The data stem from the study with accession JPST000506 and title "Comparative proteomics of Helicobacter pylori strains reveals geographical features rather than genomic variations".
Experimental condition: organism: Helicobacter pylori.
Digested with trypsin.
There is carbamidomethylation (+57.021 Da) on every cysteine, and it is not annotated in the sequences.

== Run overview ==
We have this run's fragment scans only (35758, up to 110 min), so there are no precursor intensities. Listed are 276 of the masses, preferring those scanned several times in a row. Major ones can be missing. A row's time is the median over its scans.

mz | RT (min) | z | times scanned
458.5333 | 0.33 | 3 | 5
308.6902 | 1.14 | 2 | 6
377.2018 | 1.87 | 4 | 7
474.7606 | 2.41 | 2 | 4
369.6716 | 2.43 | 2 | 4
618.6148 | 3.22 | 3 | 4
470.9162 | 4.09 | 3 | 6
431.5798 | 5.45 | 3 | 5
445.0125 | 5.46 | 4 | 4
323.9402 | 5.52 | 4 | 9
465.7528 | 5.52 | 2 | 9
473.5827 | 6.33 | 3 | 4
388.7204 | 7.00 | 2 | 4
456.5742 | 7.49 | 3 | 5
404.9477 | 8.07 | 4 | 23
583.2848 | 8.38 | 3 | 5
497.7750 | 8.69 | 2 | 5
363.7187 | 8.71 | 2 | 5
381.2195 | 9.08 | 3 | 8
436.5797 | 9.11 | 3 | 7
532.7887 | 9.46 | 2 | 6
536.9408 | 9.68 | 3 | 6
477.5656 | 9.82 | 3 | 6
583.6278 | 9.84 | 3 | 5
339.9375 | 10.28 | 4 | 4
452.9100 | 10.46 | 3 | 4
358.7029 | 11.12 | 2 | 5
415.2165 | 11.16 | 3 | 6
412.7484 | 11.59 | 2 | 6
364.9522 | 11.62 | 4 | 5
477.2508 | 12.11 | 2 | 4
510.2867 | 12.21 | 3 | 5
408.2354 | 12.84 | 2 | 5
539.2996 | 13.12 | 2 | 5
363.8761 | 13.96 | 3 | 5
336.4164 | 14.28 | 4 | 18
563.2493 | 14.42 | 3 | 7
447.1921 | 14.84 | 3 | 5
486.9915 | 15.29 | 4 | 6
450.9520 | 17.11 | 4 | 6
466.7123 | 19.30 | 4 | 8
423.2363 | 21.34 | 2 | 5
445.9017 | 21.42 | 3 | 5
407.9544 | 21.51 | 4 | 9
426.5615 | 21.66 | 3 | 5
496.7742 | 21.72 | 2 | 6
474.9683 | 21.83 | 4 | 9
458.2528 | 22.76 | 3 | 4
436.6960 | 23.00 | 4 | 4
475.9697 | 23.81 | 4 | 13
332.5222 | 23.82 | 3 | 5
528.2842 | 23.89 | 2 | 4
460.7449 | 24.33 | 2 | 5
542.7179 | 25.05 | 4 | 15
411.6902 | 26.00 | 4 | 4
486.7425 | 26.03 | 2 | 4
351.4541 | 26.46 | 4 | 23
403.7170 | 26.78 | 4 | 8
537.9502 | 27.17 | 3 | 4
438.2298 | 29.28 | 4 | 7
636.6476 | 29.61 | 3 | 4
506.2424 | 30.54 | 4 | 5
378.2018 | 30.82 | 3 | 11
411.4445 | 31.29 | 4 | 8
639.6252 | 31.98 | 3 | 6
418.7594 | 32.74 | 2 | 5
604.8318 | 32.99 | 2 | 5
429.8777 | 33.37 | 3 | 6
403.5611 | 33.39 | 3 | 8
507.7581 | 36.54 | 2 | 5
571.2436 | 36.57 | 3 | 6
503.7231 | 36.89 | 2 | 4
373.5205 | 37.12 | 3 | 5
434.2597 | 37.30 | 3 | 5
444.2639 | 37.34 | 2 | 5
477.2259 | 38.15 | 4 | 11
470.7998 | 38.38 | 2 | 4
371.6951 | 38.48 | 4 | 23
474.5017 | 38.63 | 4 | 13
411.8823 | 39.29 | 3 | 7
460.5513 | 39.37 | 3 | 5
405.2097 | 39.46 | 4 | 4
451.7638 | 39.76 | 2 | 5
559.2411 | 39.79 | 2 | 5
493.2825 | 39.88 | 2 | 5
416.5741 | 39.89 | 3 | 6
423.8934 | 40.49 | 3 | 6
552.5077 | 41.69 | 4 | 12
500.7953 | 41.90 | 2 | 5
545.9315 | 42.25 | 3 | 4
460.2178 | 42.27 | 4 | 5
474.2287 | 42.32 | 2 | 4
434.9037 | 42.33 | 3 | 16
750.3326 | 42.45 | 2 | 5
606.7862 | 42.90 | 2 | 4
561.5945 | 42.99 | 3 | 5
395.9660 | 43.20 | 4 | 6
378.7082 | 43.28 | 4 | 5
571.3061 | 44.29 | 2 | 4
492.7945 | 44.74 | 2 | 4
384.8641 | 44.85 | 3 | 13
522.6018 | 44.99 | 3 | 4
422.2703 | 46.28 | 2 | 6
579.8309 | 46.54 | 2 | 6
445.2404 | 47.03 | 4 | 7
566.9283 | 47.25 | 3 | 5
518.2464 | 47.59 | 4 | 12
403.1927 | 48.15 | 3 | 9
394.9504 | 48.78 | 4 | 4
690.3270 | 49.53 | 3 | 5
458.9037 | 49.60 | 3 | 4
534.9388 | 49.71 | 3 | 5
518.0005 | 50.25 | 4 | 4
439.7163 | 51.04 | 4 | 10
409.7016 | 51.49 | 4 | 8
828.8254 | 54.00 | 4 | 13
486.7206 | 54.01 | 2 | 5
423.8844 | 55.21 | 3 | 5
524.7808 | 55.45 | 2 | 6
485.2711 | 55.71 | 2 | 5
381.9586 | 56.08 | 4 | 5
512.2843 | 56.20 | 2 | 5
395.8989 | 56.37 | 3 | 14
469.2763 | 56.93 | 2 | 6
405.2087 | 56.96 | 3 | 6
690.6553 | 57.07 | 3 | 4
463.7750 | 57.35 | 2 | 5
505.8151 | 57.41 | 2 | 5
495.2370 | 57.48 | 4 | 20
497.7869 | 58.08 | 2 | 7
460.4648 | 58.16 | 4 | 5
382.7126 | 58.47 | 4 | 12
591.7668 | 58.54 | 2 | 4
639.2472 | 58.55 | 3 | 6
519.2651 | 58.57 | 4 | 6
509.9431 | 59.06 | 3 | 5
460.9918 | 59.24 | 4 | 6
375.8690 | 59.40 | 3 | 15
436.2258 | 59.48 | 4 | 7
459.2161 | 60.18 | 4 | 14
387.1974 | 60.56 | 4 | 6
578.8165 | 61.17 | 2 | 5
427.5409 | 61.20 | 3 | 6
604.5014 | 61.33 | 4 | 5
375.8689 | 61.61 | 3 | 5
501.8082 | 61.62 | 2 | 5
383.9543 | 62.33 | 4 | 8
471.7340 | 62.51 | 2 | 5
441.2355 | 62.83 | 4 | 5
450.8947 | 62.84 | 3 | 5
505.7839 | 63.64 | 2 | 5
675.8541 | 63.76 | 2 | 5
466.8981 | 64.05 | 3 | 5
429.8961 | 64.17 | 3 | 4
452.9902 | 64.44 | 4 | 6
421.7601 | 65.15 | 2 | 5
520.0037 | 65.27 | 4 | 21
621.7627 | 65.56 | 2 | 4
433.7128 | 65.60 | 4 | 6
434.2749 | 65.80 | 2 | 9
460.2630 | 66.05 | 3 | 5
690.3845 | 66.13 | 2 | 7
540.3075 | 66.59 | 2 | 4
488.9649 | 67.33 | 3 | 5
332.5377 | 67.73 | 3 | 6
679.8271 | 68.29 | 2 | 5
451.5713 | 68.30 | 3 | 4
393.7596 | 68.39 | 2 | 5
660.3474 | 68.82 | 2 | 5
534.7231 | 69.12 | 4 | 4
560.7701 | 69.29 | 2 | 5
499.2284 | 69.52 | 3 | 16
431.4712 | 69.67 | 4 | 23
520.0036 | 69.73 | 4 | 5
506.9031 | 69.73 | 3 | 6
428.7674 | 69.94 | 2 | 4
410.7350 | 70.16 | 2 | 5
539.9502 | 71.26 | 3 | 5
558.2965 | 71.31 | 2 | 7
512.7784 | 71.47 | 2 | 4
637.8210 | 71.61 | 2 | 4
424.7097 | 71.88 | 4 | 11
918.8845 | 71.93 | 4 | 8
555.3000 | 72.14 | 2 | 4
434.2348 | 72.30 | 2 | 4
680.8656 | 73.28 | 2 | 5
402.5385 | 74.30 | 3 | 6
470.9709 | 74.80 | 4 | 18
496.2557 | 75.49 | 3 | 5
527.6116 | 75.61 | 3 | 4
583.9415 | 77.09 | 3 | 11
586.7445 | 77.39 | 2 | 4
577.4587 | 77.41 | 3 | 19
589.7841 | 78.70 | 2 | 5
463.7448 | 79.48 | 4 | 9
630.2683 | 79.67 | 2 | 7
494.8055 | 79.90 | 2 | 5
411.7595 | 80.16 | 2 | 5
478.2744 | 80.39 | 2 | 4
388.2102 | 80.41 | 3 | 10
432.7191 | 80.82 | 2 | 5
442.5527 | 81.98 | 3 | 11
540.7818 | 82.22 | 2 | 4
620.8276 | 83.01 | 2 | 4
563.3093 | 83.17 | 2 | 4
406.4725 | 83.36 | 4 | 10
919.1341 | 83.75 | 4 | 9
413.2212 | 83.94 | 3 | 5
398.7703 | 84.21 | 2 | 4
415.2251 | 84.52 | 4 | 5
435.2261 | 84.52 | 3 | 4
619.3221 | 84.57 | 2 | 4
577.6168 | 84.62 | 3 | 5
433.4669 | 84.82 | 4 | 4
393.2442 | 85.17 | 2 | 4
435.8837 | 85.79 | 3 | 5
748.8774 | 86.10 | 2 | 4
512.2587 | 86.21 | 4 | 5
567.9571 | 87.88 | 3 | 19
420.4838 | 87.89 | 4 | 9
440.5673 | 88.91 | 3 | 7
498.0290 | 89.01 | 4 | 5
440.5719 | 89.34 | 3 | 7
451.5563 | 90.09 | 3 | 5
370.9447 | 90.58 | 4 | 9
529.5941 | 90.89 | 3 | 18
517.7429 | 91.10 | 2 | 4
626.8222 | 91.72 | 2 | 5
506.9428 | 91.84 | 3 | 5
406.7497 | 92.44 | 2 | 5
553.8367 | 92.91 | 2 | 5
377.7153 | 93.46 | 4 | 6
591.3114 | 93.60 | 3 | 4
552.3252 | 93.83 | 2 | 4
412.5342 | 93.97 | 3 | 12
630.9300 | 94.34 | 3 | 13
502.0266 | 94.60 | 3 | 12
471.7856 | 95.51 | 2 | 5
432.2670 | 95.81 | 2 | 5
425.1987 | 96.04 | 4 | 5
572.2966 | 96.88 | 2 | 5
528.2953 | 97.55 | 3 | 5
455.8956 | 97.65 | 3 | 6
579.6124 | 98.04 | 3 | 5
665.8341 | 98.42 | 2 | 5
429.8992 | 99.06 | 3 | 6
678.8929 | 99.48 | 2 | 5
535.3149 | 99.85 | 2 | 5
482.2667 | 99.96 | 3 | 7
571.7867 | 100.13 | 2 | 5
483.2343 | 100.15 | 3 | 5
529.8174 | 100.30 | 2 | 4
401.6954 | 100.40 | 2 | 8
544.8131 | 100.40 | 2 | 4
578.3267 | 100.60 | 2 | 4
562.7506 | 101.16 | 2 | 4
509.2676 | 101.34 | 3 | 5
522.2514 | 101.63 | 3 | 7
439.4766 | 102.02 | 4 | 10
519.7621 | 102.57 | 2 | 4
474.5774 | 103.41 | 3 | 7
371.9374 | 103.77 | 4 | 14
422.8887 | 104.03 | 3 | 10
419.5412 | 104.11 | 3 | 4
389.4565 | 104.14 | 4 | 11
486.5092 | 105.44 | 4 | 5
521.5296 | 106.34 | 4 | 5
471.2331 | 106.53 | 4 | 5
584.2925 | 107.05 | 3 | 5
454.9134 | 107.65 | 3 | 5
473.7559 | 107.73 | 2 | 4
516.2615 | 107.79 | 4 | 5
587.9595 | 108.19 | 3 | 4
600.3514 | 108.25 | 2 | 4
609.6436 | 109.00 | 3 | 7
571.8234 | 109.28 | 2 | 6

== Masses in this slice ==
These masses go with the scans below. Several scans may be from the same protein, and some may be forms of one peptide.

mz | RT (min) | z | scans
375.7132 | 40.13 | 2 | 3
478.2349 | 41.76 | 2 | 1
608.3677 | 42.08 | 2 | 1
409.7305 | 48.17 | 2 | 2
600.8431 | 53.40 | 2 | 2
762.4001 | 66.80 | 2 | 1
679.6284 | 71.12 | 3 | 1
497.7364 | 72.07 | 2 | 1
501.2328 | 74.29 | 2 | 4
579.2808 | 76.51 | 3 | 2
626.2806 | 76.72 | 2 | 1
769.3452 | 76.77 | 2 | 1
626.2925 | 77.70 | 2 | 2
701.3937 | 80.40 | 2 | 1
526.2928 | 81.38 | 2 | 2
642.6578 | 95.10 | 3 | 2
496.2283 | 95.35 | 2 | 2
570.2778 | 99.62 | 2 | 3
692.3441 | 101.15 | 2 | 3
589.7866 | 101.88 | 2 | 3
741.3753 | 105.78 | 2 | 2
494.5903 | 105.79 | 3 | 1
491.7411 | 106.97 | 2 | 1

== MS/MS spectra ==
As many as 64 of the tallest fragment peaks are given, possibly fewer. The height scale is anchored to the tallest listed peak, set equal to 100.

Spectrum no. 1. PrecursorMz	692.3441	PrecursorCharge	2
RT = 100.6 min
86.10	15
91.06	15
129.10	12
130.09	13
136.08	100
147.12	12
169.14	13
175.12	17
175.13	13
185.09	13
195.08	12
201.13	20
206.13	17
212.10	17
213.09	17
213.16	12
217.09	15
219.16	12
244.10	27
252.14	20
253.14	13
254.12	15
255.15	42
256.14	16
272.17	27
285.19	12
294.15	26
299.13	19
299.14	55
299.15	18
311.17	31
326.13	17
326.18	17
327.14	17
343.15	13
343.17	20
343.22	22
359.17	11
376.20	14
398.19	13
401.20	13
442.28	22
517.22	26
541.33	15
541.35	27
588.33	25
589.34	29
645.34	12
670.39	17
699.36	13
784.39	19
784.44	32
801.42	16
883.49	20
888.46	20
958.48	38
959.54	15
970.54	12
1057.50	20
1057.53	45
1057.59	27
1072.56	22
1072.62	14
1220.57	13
Assignments: y2 +PR at 272.17, y4 +VA at 442.28, y5 +V at 541.35, y6 +E at 670.39, y7 +N at 784.44, y9 +SV at 970.54, b2 +YY at 327.14, y2-NH3 at 255.15, y3-NH3 at 326.18, a2 at 299.14, imm(Y) at 136.08
Possible identities:
1) YYSSVNEVVAPR [0.99]

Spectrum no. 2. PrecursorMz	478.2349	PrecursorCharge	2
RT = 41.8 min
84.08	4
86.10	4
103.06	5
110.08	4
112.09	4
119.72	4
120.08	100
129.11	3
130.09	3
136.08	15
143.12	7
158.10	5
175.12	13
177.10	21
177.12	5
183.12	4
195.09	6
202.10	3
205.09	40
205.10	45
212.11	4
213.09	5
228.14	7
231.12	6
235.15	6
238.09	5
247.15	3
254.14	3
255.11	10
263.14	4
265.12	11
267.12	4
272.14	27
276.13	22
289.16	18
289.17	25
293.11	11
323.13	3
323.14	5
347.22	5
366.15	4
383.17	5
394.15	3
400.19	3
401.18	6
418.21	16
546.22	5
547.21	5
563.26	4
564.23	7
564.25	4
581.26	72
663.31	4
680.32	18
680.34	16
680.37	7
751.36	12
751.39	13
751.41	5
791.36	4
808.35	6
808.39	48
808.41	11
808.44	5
Assignments: y1 +R at 175.12, y3 +EN at 418.21, y4 +Y at 581.26, y5 +V at 680.34, y6 +A at 751.36, y7 +G at 808.39, b2 +FG at 205.09, b3 +A at 276.13, y2-NH3 at 272.14, y3-H2O at 400.19, y3-NH3 at 401.18, y4-H2O at 563.26, y4-NH3 at 564.25, y5-NH3 at 663.31, y7-NH3 at 791.36, a2 at 177.10, int(VY) at 263.14, int(YE-CO) at 265.12, int(YE) at 293.11, imm(R-NH3) at 112.09, imm(Y) at 136.08
Possible identities:
1) FGAVYENR [0.99]

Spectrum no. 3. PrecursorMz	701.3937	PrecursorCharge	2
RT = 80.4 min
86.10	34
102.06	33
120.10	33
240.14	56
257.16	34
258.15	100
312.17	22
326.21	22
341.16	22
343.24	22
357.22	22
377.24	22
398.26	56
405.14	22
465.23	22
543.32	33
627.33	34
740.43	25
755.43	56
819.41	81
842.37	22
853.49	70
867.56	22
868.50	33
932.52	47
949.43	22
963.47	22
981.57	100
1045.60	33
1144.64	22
Assignments: y8 at 819.41, y11 +VII at 1144.64, b3 +GSL at 258.15, b4 +V at 357.22, b9 at 867.56, b3-H2O at 240.14, int(IGAR) at 398.26
Possible identities:
1) GSLVIIGARPSM[Oxidation]GK [0.45]
2) GSLVILGARPSM[Oxidation]GK [0.45]

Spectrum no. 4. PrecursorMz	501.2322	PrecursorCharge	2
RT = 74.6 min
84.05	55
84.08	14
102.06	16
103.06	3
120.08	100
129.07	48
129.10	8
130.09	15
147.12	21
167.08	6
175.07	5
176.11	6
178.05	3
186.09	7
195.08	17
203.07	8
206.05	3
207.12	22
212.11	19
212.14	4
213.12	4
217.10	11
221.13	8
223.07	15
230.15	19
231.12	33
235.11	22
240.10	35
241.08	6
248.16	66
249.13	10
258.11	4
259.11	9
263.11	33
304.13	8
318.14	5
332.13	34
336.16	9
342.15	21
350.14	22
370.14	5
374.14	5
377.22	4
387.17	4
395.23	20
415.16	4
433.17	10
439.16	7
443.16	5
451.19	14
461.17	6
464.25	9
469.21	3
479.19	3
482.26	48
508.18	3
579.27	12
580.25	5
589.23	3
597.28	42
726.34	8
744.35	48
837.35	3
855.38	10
Assignments: y1 +K at 147.12, y2 +T at 248.16, y3 +F at 395.23, y4 +S at 482.26, y5 +D at 597.28, y6 +F at 744.35, b2 +EQ at 258.11, y1-H2O at 129.10, y2-H2O at 230.15, y3-H2O at 377.22, y4-H2O at 464.25, y5-H2O at 579.27, y6-H2O at 726.34, y7-NH3 at 855.38, b2-H2O at 240.10, b2-NH3 at 241.08, b3-H2O at 387.17, b5-H2O at 589.23, b7-H2O at 837.35, int(SFT-H2O) at 318.14, int(FDS-H2O) at 332.13, int(SFT) at 336.16, int(FDS) at 350.14
Possible identities:
1) EQFDSFTK [0.99]

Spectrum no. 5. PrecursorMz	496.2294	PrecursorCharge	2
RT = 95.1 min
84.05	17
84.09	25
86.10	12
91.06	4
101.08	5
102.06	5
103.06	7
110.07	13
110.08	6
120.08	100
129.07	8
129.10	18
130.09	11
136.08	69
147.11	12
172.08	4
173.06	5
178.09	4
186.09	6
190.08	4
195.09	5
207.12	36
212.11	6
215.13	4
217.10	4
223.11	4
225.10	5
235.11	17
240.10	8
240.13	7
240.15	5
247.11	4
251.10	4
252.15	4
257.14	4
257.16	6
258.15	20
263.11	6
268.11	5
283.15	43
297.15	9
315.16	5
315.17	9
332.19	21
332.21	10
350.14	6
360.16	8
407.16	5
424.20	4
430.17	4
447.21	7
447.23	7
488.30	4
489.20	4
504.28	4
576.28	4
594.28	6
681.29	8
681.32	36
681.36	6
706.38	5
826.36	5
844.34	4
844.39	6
Assignments: y1 +K at 147.11, y3 +GQ at 332.19, y4 +D at 447.21, y5 +F at 594.28, y6 +S at 681.32, y7 +Y at 844.39, y2-H2O at 257.16, y2-NH3 at 258.15, y3-NH3 at 315.17, y5-H2O at 576.28, y7-H2O at 826.36, a2 at 283.15
Possible identities:
1) FYSFDGQK [0.99]

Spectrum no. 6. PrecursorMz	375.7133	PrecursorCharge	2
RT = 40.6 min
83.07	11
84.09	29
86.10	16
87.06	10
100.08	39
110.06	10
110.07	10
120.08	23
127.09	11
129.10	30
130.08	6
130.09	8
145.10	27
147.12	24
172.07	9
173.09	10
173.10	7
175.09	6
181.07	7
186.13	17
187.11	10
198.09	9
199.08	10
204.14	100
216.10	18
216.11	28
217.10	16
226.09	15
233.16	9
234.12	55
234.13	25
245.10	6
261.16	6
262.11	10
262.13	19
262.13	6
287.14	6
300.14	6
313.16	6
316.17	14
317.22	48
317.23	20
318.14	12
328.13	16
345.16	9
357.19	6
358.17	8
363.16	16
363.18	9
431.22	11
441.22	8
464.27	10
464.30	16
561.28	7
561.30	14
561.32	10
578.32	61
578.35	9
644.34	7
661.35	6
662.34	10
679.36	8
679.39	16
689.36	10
Assignments: y1 +K at 147.12, y2 +G at 204.14, y3 +L at 317.22, y4 +F at 464.30, y5 +N at 578.32, y6 +T at 679.39, b2 +AT at 173.09, b3 +N at 287.14, y1-H2O at 129.10, y2-H2O at 186.13, y2-NH3 at 187.11, y5-NH3 at 561.30, y6-NH3 at 662.34, a2 at 145.10, imm(N) at 87.06, imm(F) at 120.08
Possible identities:
1) ATNFLGK [0.99]

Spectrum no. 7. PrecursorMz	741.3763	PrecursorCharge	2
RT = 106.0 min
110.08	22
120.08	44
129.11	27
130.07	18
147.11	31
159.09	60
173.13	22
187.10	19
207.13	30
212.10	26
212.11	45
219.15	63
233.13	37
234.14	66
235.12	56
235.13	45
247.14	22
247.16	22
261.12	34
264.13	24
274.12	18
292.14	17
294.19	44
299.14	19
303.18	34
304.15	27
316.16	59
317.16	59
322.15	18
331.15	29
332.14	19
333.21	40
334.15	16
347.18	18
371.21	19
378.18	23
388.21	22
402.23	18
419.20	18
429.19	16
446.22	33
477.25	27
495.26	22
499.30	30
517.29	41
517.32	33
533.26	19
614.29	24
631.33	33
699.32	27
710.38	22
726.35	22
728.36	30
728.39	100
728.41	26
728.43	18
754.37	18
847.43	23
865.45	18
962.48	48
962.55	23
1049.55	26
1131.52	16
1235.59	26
Assignments: y1 +K at 147.11, y2 +S at 234.14, y3 +V at 333.21, y5 +PS at 517.29, y6 +N at 631.33, y7 +P at 728.39, y8 +H at 865.45, y9 +P at 962.48, y10 +S at 1049.55, y11 +W at 1235.59, b2 +VF at 247.14, b6 at 754.37, y4-H2O at 402.23, y5-H2O at 499.30, y7-H2O at 710.38, y8-H2O at 847.43, b10-H2O at 1131.52, a2 at 219.15, int(NPS) at 299.14, int(SPH) at 322.15, int(SPHP) at 419.20, int(PNPSV) at 495.26, imm(F) at 120.08, imm(W) at 159.09
Possible identities:
1) VFWSPHPNPSVSK [0.99]

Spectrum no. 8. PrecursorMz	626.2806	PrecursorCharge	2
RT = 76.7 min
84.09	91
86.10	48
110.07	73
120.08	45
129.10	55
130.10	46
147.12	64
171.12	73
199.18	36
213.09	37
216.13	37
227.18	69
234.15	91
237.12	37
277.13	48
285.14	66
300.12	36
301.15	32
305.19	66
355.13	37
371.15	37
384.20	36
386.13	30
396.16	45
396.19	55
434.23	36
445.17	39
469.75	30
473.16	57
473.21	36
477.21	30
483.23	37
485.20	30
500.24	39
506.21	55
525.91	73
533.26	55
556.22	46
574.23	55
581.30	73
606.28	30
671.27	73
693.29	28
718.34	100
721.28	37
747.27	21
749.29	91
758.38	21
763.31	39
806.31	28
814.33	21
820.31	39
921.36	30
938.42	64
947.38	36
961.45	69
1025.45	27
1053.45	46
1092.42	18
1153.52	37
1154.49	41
Assignments: y2 +SK at 234.15, y3 +A at 305.19, y4 +E at 434.23, y5 +F at 581.30, y6 +H at 718.34, y8 +GY at 938.42, y9 +D at 1053.45, y10 +T at 1154.49, b4 at 371.15, b6 +YH at 671.27, b8 +FE at 947.38, y2-H2O at 216.13, imm(H) at 110.07
Possible identities:
1) PTDGYHFEASK [0.99]

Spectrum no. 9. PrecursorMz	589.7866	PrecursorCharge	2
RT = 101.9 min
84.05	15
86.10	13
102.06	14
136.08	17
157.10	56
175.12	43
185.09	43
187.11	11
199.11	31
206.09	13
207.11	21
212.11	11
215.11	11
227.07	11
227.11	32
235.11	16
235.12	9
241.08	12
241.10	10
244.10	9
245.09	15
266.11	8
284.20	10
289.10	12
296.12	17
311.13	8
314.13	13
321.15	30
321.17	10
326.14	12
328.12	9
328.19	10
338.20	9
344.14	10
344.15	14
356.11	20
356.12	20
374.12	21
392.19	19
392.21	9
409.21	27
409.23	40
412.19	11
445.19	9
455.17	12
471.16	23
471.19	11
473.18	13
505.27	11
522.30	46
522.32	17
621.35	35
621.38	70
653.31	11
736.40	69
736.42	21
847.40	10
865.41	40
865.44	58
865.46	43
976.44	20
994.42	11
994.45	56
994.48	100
Assignments: y1 +R at 175.12, y3 +AY at 409.21, y4 +I at 522.30, y5 +V at 621.38, y6 +D at 736.40, y7 +E at 865.44, y8 +E at 994.48, b2 +SP at 185.09, b3 +E at 314.13, y2-NH3 at 321.15, y3-NH3 at 392.19, y4-NH3 at 505.27, b3-H2O at 296.12, a2 at 157.10, int(AY-CO) at 207.11, int(AY) at 235.11, int(DVI) at 328.19, int(EEDV) at 473.18
Possible identities:
1) SPEEDVIAYR [0.99]

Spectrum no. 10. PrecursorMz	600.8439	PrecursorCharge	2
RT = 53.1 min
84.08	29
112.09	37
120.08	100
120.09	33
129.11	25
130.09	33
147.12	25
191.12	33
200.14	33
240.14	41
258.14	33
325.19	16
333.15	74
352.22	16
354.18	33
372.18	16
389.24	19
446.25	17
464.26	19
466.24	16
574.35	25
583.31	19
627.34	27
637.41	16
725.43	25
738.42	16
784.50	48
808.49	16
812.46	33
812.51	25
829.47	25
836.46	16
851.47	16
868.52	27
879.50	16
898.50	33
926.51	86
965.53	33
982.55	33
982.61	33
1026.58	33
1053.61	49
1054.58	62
Assignments: y9 at 1053.61, b3 +FAN at 333.15, b8 at 926.51, b9 +Q at 1054.58, y1-NH3 at 130.09, y2-NH3 at 258.14, y3-NH3 at 372.18, y6-NH3 at 738.42, a2 at 191.12, a9 at 1026.58
Possible identities:
1) FANLRPLNQK [0.50]
2) FANLRPINQK [0.50]

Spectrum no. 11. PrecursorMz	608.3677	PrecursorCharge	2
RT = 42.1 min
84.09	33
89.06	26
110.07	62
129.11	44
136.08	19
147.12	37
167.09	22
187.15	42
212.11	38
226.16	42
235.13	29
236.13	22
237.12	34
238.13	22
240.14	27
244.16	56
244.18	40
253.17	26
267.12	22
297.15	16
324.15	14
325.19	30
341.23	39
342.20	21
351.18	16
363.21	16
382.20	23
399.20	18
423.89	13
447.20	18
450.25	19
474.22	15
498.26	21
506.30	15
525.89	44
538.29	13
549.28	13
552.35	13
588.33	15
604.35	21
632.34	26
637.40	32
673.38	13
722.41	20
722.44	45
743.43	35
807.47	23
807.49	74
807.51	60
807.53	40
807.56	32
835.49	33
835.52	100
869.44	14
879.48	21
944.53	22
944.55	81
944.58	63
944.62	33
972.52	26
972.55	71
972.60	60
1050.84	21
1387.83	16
Assignments: y2 +PK at 244.16, b3 +ALR at 341.23, b7 at 722.44, b8 +L at 835.52, a8 at 807.51, imm(H) at 110.07
Possible identities:
1) ALRPNLGLHPK [0.90]

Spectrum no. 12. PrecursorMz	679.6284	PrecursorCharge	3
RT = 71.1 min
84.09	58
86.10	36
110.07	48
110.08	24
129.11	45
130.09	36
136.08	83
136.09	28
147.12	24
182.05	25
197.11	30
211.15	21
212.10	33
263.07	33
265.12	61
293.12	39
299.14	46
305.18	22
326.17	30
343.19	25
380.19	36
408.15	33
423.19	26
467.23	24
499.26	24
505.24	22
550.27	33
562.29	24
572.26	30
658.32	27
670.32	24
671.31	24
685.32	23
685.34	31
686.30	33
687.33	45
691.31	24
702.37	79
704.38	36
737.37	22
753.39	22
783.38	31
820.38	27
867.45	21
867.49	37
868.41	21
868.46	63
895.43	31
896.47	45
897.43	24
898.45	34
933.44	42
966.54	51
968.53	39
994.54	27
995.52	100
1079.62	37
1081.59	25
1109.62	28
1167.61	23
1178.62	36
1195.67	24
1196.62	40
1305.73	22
Assignments: y5 at 562.29, y6 +E at 691.31, y7 +E at 820.38, y8 +L at 933.44, y8++ at 467.23, a2 at 265.12, imm(H) at 110.07, imm(Y) at 136.08
Possible identities:
1) YEDM[Oxidation]PIDSHLEEGQETK [0.90]

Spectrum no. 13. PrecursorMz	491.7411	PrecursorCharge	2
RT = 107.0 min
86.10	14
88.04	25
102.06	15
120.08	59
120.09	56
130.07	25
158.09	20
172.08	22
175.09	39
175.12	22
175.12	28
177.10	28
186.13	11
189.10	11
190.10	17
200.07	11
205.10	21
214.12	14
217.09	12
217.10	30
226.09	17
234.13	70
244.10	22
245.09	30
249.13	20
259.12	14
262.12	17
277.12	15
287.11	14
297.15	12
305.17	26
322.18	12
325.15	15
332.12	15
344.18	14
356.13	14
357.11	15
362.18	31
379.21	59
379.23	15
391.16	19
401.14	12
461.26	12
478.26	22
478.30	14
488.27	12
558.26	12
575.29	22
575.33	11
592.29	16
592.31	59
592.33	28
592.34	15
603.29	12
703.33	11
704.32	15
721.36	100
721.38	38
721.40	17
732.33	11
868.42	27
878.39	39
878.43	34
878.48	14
Assignments: y1 +R at 175.12, y2 +F at 322.18, y3 +G at 379.21, y5 +NV at 592.33, y6 +E at 721.36, y7 +F at 868.42, b2 +NF at 262.12, b3 +E at 391.16, y1-NH3 at 158.09, y2-NH3 at 305.17, y3-NH3 at 362.18, y4-NH3 at 461.26, y5-NH3 at 575.29, b2-NH3 at 245.09, a2 at 234.13, imm(F) at 120.08
Possible identities:
1) NFENVGFR [0.99]

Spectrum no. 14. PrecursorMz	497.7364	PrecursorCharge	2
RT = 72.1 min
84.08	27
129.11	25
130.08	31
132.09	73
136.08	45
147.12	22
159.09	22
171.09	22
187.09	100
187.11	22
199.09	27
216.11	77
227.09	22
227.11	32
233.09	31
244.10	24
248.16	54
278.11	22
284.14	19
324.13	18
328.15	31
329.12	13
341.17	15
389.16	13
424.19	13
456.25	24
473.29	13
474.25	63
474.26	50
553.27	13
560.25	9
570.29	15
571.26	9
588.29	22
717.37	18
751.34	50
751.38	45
Assignments: y2 +TK at 248.16, y4 +PE at 474.26, y5 +N at 588.29, b2 +GW at 244.10, y4-H2O at 456.25, y5-H2O at 570.29, b3-H2O at 389.16, a2 at 216.11, int(PET) at 328.15, imm(Y) at 136.08, imm(W) at 159.09
Possible identities:
1) GWYNPETK [0.75]

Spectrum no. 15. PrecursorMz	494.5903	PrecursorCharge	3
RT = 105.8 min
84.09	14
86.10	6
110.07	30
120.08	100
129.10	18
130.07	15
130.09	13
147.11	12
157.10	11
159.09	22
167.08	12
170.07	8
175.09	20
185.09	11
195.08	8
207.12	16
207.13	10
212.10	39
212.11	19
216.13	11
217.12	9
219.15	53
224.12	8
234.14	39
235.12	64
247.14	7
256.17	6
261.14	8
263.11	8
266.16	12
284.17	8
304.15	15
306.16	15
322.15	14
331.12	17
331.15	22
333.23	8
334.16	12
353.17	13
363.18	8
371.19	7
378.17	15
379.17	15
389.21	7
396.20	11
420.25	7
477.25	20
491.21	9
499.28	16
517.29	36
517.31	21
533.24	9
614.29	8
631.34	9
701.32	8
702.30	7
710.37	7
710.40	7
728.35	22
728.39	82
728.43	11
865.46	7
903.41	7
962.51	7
Same neutral mass as scan 7, at another charge and at about the same time. Shared peaks include scan 7's b2, y1, y2, y6, y7, y8 and y9.
Assignments: y1 +K at 147.11, y2 +S at 234.14, y4 +SV at 420.25, y5 +P at 517.31, y6 +N at 631.34, y7 +P at 728.39, y8 +H at 865.46, y9 +P at 962.51, b2 +VF at 247.14, y1-H2O at 129.10, y1-NH3 at 130.09, y2-H2O at 216.13, y2-NH3 at 217.12, y5-H2O at 499.28, a2 at 219.15, int(SP) at 185.09, int(PN) at 212.10, int(PH) at 235.12, imm(H) at 110.07, imm(F) at 120.08, imm(W) at 159.09
Possible identities:
1) VFWSPHPNPSVSK [0.99]

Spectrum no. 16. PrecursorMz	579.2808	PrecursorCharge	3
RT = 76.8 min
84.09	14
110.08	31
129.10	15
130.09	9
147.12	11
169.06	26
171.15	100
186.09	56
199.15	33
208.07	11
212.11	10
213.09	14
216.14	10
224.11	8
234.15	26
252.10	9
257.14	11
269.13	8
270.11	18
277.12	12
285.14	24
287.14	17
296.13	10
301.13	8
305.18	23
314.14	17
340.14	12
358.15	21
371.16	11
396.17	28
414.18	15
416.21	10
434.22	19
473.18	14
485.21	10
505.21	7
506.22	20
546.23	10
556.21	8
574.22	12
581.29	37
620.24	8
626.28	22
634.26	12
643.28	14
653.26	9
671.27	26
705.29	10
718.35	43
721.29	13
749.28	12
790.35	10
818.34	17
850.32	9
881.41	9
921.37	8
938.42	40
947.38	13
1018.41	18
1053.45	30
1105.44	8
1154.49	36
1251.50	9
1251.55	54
Relative to scan 8, the neutral mass is about 484.27 Da heavier. The peaks in common include scan 8's y2, y3, y4, y5, y6, y8, y9 and y10.
Assignments: y2 +SK at 234.15, y3 +A at 305.18, y4 +E at 434.22, y5 +F at 581.29, y6 +H at 718.35, y7 +Y at 881.41, y8 +G at 938.42, y9 +D at 1053.45, y10 +T at 1154.49, y11 +P at 1251.55, y11++ at 626.28, b2 +VV at 199.15, y2-H2O at 216.14, y4-H2O at 416.21, a2 at 171.15, int(GYH) at 358.15, int(HFE) at 414.18, int(DGYH) at 473.18, int(HFEA) at 485.21, int(GYHF) at 505.21, int(PTDGYH) at 671.27
Possible identities:
1) VVGQTPTDGYHFEASK [0.99]

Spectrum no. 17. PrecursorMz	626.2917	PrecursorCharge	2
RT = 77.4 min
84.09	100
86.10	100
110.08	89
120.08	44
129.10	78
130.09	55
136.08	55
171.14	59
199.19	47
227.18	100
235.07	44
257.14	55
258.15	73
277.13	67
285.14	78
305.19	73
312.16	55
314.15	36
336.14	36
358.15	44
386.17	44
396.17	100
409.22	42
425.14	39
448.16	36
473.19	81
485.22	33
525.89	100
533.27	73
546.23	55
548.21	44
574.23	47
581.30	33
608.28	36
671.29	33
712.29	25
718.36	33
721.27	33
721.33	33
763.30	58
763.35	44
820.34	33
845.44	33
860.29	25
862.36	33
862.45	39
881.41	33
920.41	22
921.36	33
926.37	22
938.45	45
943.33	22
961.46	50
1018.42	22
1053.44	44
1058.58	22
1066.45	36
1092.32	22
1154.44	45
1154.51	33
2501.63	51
The same precursor as scan 8. The peaks in common include scan 8's b6, y3, y5 and y10.
Assignments: y3 +ASK at 305.19, y5 +FE at 581.30, y6 +H at 718.36, y7 +Y at 881.41, y8 +G at 938.45, y10 +TD at 1154.51, b6 at 671.29, b9 +FEA at 1018.42, y1-H2O at 129.10, y8-H2O at 920.41, imm(F) at 120.08, imm(Y) at 136.08
Possible identities:
1) PTDGYHFEASK [0.90]

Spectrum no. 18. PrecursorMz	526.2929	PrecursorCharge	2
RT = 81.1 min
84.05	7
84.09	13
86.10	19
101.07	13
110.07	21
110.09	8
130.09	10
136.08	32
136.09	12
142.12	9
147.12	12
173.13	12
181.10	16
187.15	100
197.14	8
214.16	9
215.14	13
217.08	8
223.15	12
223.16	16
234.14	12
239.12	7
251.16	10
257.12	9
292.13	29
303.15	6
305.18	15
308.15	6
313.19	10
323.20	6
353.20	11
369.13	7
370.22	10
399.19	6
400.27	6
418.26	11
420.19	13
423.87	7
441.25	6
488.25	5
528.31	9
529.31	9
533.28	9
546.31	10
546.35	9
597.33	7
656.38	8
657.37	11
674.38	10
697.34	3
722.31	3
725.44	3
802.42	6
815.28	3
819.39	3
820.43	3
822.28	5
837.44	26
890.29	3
Assignments: y2 +SK at 234.14, y3 +A at 305.18, y4 +L at 418.26, y5 +Q at 546.31, y6 +Q at 674.38, y7 +Y at 837.44, b2 +TI at 215.14, y1-NH3 at 130.09, y5-H2O at 528.31, b4-H2O at 488.25, a2 at 187.15, int(QLA) at 313.19, imm(Y) at 136.08
Possible identities:
1) TIYQQLASK [0.99]

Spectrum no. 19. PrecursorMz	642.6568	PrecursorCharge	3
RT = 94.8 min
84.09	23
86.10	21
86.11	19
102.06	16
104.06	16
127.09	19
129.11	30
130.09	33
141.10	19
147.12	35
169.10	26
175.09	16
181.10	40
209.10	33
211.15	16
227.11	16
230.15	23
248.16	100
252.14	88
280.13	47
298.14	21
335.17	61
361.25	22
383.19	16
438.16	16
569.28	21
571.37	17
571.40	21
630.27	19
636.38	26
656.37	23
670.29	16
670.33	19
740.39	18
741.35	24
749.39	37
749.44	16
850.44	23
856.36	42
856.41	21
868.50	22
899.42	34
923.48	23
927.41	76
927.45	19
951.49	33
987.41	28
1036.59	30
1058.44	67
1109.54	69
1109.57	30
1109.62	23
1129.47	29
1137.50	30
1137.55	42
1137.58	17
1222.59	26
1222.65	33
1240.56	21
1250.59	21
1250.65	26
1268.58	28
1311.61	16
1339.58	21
Assignments: y1 +K at 147.12, y2 +T at 248.16, y3 +I at 361.25, y8 at 868.50, y12++ at 656.37, y14++ +GE at 749.39, y16++ +AM at 850.44, b3 +EPA at 298.14, b10 at 1058.44, y2-H2O at 230.15, y14-H2O++ at 740.39, b2-H2O at 209.10, b3-H2O at 280.13, b11-H2O at 1137.50, imm(L/I) at 86.10
Possible identities:
1) EPAMGETADRPEAPIITK [0.90]

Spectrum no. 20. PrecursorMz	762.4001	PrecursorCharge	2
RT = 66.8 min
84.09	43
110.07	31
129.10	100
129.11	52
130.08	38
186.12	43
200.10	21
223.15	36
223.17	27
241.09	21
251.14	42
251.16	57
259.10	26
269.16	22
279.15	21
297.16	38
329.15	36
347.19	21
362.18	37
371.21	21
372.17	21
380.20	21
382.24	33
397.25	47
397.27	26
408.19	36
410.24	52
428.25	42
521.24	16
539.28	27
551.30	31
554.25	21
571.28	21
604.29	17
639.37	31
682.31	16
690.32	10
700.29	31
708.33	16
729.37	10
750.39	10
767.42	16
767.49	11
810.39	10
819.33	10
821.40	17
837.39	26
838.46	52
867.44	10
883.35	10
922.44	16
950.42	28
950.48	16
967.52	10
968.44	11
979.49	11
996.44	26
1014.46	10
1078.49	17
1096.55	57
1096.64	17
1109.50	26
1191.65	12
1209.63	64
Assignments: y3 +HLK at 397.25, y5 +EL at 639.37, y6 +Q at 767.42, y7 +A at 838.46, y8 +E at 967.52, y9 +E at 1096.55, y10 +I at 1209.63, b4 at 428.25, b9 at 1014.46, y8-NH3 at 950.48, b3-H2O at 297.16, b4-H2O at 410.24, b5-H2O at 539.28, b9-H2O at 996.44, int(IEE) at 372.17, imm(H) at 110.07
Possible identities:
1) EGKIEEAQELHLK [0.99]

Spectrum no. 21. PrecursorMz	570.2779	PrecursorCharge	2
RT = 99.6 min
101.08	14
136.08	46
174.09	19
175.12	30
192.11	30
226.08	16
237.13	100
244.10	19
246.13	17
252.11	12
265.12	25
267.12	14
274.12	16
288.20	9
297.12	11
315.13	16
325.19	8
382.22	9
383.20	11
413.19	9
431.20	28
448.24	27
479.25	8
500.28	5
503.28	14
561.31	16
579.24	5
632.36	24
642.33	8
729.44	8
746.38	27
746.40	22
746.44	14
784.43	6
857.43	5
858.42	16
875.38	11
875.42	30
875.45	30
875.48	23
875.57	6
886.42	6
Assignments: y1 +R at 175.12, y2 +L at 288.20, y3 +C at 448.24, y4 +I at 561.31, y5 +A at 632.36, y6 +N at 746.40, y7 +E at 875.45, b2 +TY at 265.12, b5 +ENA at 579.24, y3-NH3 at 431.20, y7-H2O at 857.43, y7-NH3 at 858.42, int(ENA) at 315.13
Possible identities:
1) TYENAICLR [0.99]

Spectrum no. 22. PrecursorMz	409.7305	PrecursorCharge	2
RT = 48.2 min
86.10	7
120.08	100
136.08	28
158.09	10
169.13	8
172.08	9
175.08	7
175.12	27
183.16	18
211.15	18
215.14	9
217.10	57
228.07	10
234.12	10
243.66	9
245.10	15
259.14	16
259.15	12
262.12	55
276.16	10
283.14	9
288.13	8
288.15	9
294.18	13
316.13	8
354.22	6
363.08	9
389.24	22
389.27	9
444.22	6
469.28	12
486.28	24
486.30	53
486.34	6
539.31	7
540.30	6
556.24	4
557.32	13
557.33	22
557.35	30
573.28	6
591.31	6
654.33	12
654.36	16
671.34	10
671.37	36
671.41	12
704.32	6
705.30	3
Assignments: y1 +R at 175.12, y2 +T at 276.16, y3 +L at 389.24, y4 +P at 486.30, y4++ at 243.66, y5 +A at 557.33, y6 +N at 671.37, b2 +FN at 262.12, y1-NH3 at 158.09, y2-NH3 at 259.14, y4-NH3 at 469.28, y5-NH3 at 540.30, y6-NH3 at 654.36, b3-NH3 at 316.13, a2 at 234.12, int(NAP) at 283.14, imm(L/I) at 86.10
Possible identities:
1) FNAPLTR [0.99]

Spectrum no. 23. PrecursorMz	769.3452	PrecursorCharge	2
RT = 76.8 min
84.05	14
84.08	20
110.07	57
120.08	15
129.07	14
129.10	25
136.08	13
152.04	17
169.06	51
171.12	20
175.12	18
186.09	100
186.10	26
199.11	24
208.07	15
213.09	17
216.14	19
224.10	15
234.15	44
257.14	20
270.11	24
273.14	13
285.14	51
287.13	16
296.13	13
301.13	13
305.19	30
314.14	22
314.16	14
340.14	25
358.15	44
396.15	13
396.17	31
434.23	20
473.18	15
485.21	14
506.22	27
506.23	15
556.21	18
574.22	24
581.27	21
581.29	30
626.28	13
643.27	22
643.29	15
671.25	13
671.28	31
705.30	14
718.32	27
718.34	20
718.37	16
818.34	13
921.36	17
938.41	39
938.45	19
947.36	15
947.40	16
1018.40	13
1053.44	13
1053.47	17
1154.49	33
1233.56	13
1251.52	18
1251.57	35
Against scan 16, the neutral mass is about 198.14 Da lighter. Shared peaks include scan 16's y2, y4, y5, y6, y9, y10, y11 and y11++.
Assignments: y2 +SK at 234.15, y4 +EA at 434.23, y5 +F at 581.29, y6 +H at 718.34, y8 +GY at 938.45, y9 +D at 1053.47, y10 +T at 1154.49, y11 +P at 1251.57, y11++ at 626.28, b2 +GQ at 186.09, b3 +T at 287.13, y11-H2O at 1233.56, b2-NH3 at 169.06, b3-NH3 at 270.11, int(PTD) at 314.14, int(GYH) at 358.15, int(PTDGYH) at 671.28
Possible identities:
1) GQTPTDGYHFEASK [0.99]

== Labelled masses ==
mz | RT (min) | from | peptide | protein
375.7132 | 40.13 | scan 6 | ATNFLGK | babB
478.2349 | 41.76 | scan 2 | FGAVYENR | TonB-dependent receptor family protein (A0A7K1NZE2)
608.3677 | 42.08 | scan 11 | ALRPNLGLHPK | pseI
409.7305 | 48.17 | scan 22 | FNAPLTR | a variant or close relative of dnaB
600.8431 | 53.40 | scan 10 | FANLRPLNQK (I or L uncertain) | TonB-dependent receptor family protein (A0A7K1NZE2)
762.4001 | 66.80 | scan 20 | EGKIEEAQELHLK | a variant or close relative of dnaB
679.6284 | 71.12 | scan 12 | YEDM[Oxidation]PIDSHLEEGQETK | dnaB
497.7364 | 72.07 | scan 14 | GWYNPETK (uncertain) | Membrane protein (A0A1A9HFP0), if the peptide is right
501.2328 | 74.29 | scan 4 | EQFDSFTK | a variant or close relative of fldA
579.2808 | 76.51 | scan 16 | VVGQTPTDGYHFEASK | fldA
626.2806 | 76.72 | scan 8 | PTDGYHFEASK | fldA
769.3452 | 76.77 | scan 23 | GQTPTDGYHFEASK | fldA
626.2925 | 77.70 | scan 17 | PTDGYHFEASK | fldA
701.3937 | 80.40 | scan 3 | GSLVIIGARPSM[Oxidation]GK (I or L uncertain) | dnaB
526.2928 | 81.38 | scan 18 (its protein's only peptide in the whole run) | TIYQQLASK | hypAIVR (rests on one peptide)
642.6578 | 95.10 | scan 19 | EPAMGETADRPEAPIITK | Fibronectin type III domain-containing protein (A0A7K1P0N3)
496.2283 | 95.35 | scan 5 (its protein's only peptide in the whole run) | FYSFDGQK | nudA (rests on one peptide)
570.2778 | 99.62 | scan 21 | TYENAICLR | guaA
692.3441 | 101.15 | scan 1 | YYSSVNEVVAPR | a variant or close relative of bamA
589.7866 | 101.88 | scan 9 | SPEEDVIAYR | Fibronectin type III domain-containing protein (A0A7K1P0N3)
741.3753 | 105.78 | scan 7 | VFWSPHPNPSVSK | Fibronectin type III domain-containing protein (A0A7K1P0N3)
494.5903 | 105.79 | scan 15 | VFWSPHPNPSVSK | Fibronectin type III domain-containing protein (A0A7K1P0N3)
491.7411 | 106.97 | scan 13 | NFENVGFR | Membrane protein (A0A1A9HFP0)

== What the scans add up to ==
- Scans 2 and 10: 2 peptides of TonB-dependent receptor family protein (F7218_02790, A0A7K1NZE2). These scans cover residues 311-320 and 327-334 of its 841 residues.
- Scans 3, 12, 20 and 22: 4 peptides of Replicative DNA helicase DnaB (dnaB, O25916) or of its close relatives.
- Scans 4, 8, 16, 17 and 23: 4 peptides of Flavodoxin (fldA, Q9ZK53) or of its close relatives.
- Scans 7, 9, 15 and 19: 3 peptides of Fibronectin type III domain-containing protein (F7218_05230, A0A7K1P0N3). These scans cover residues 158-170, 258-267 and 319-336 of its 419 residues.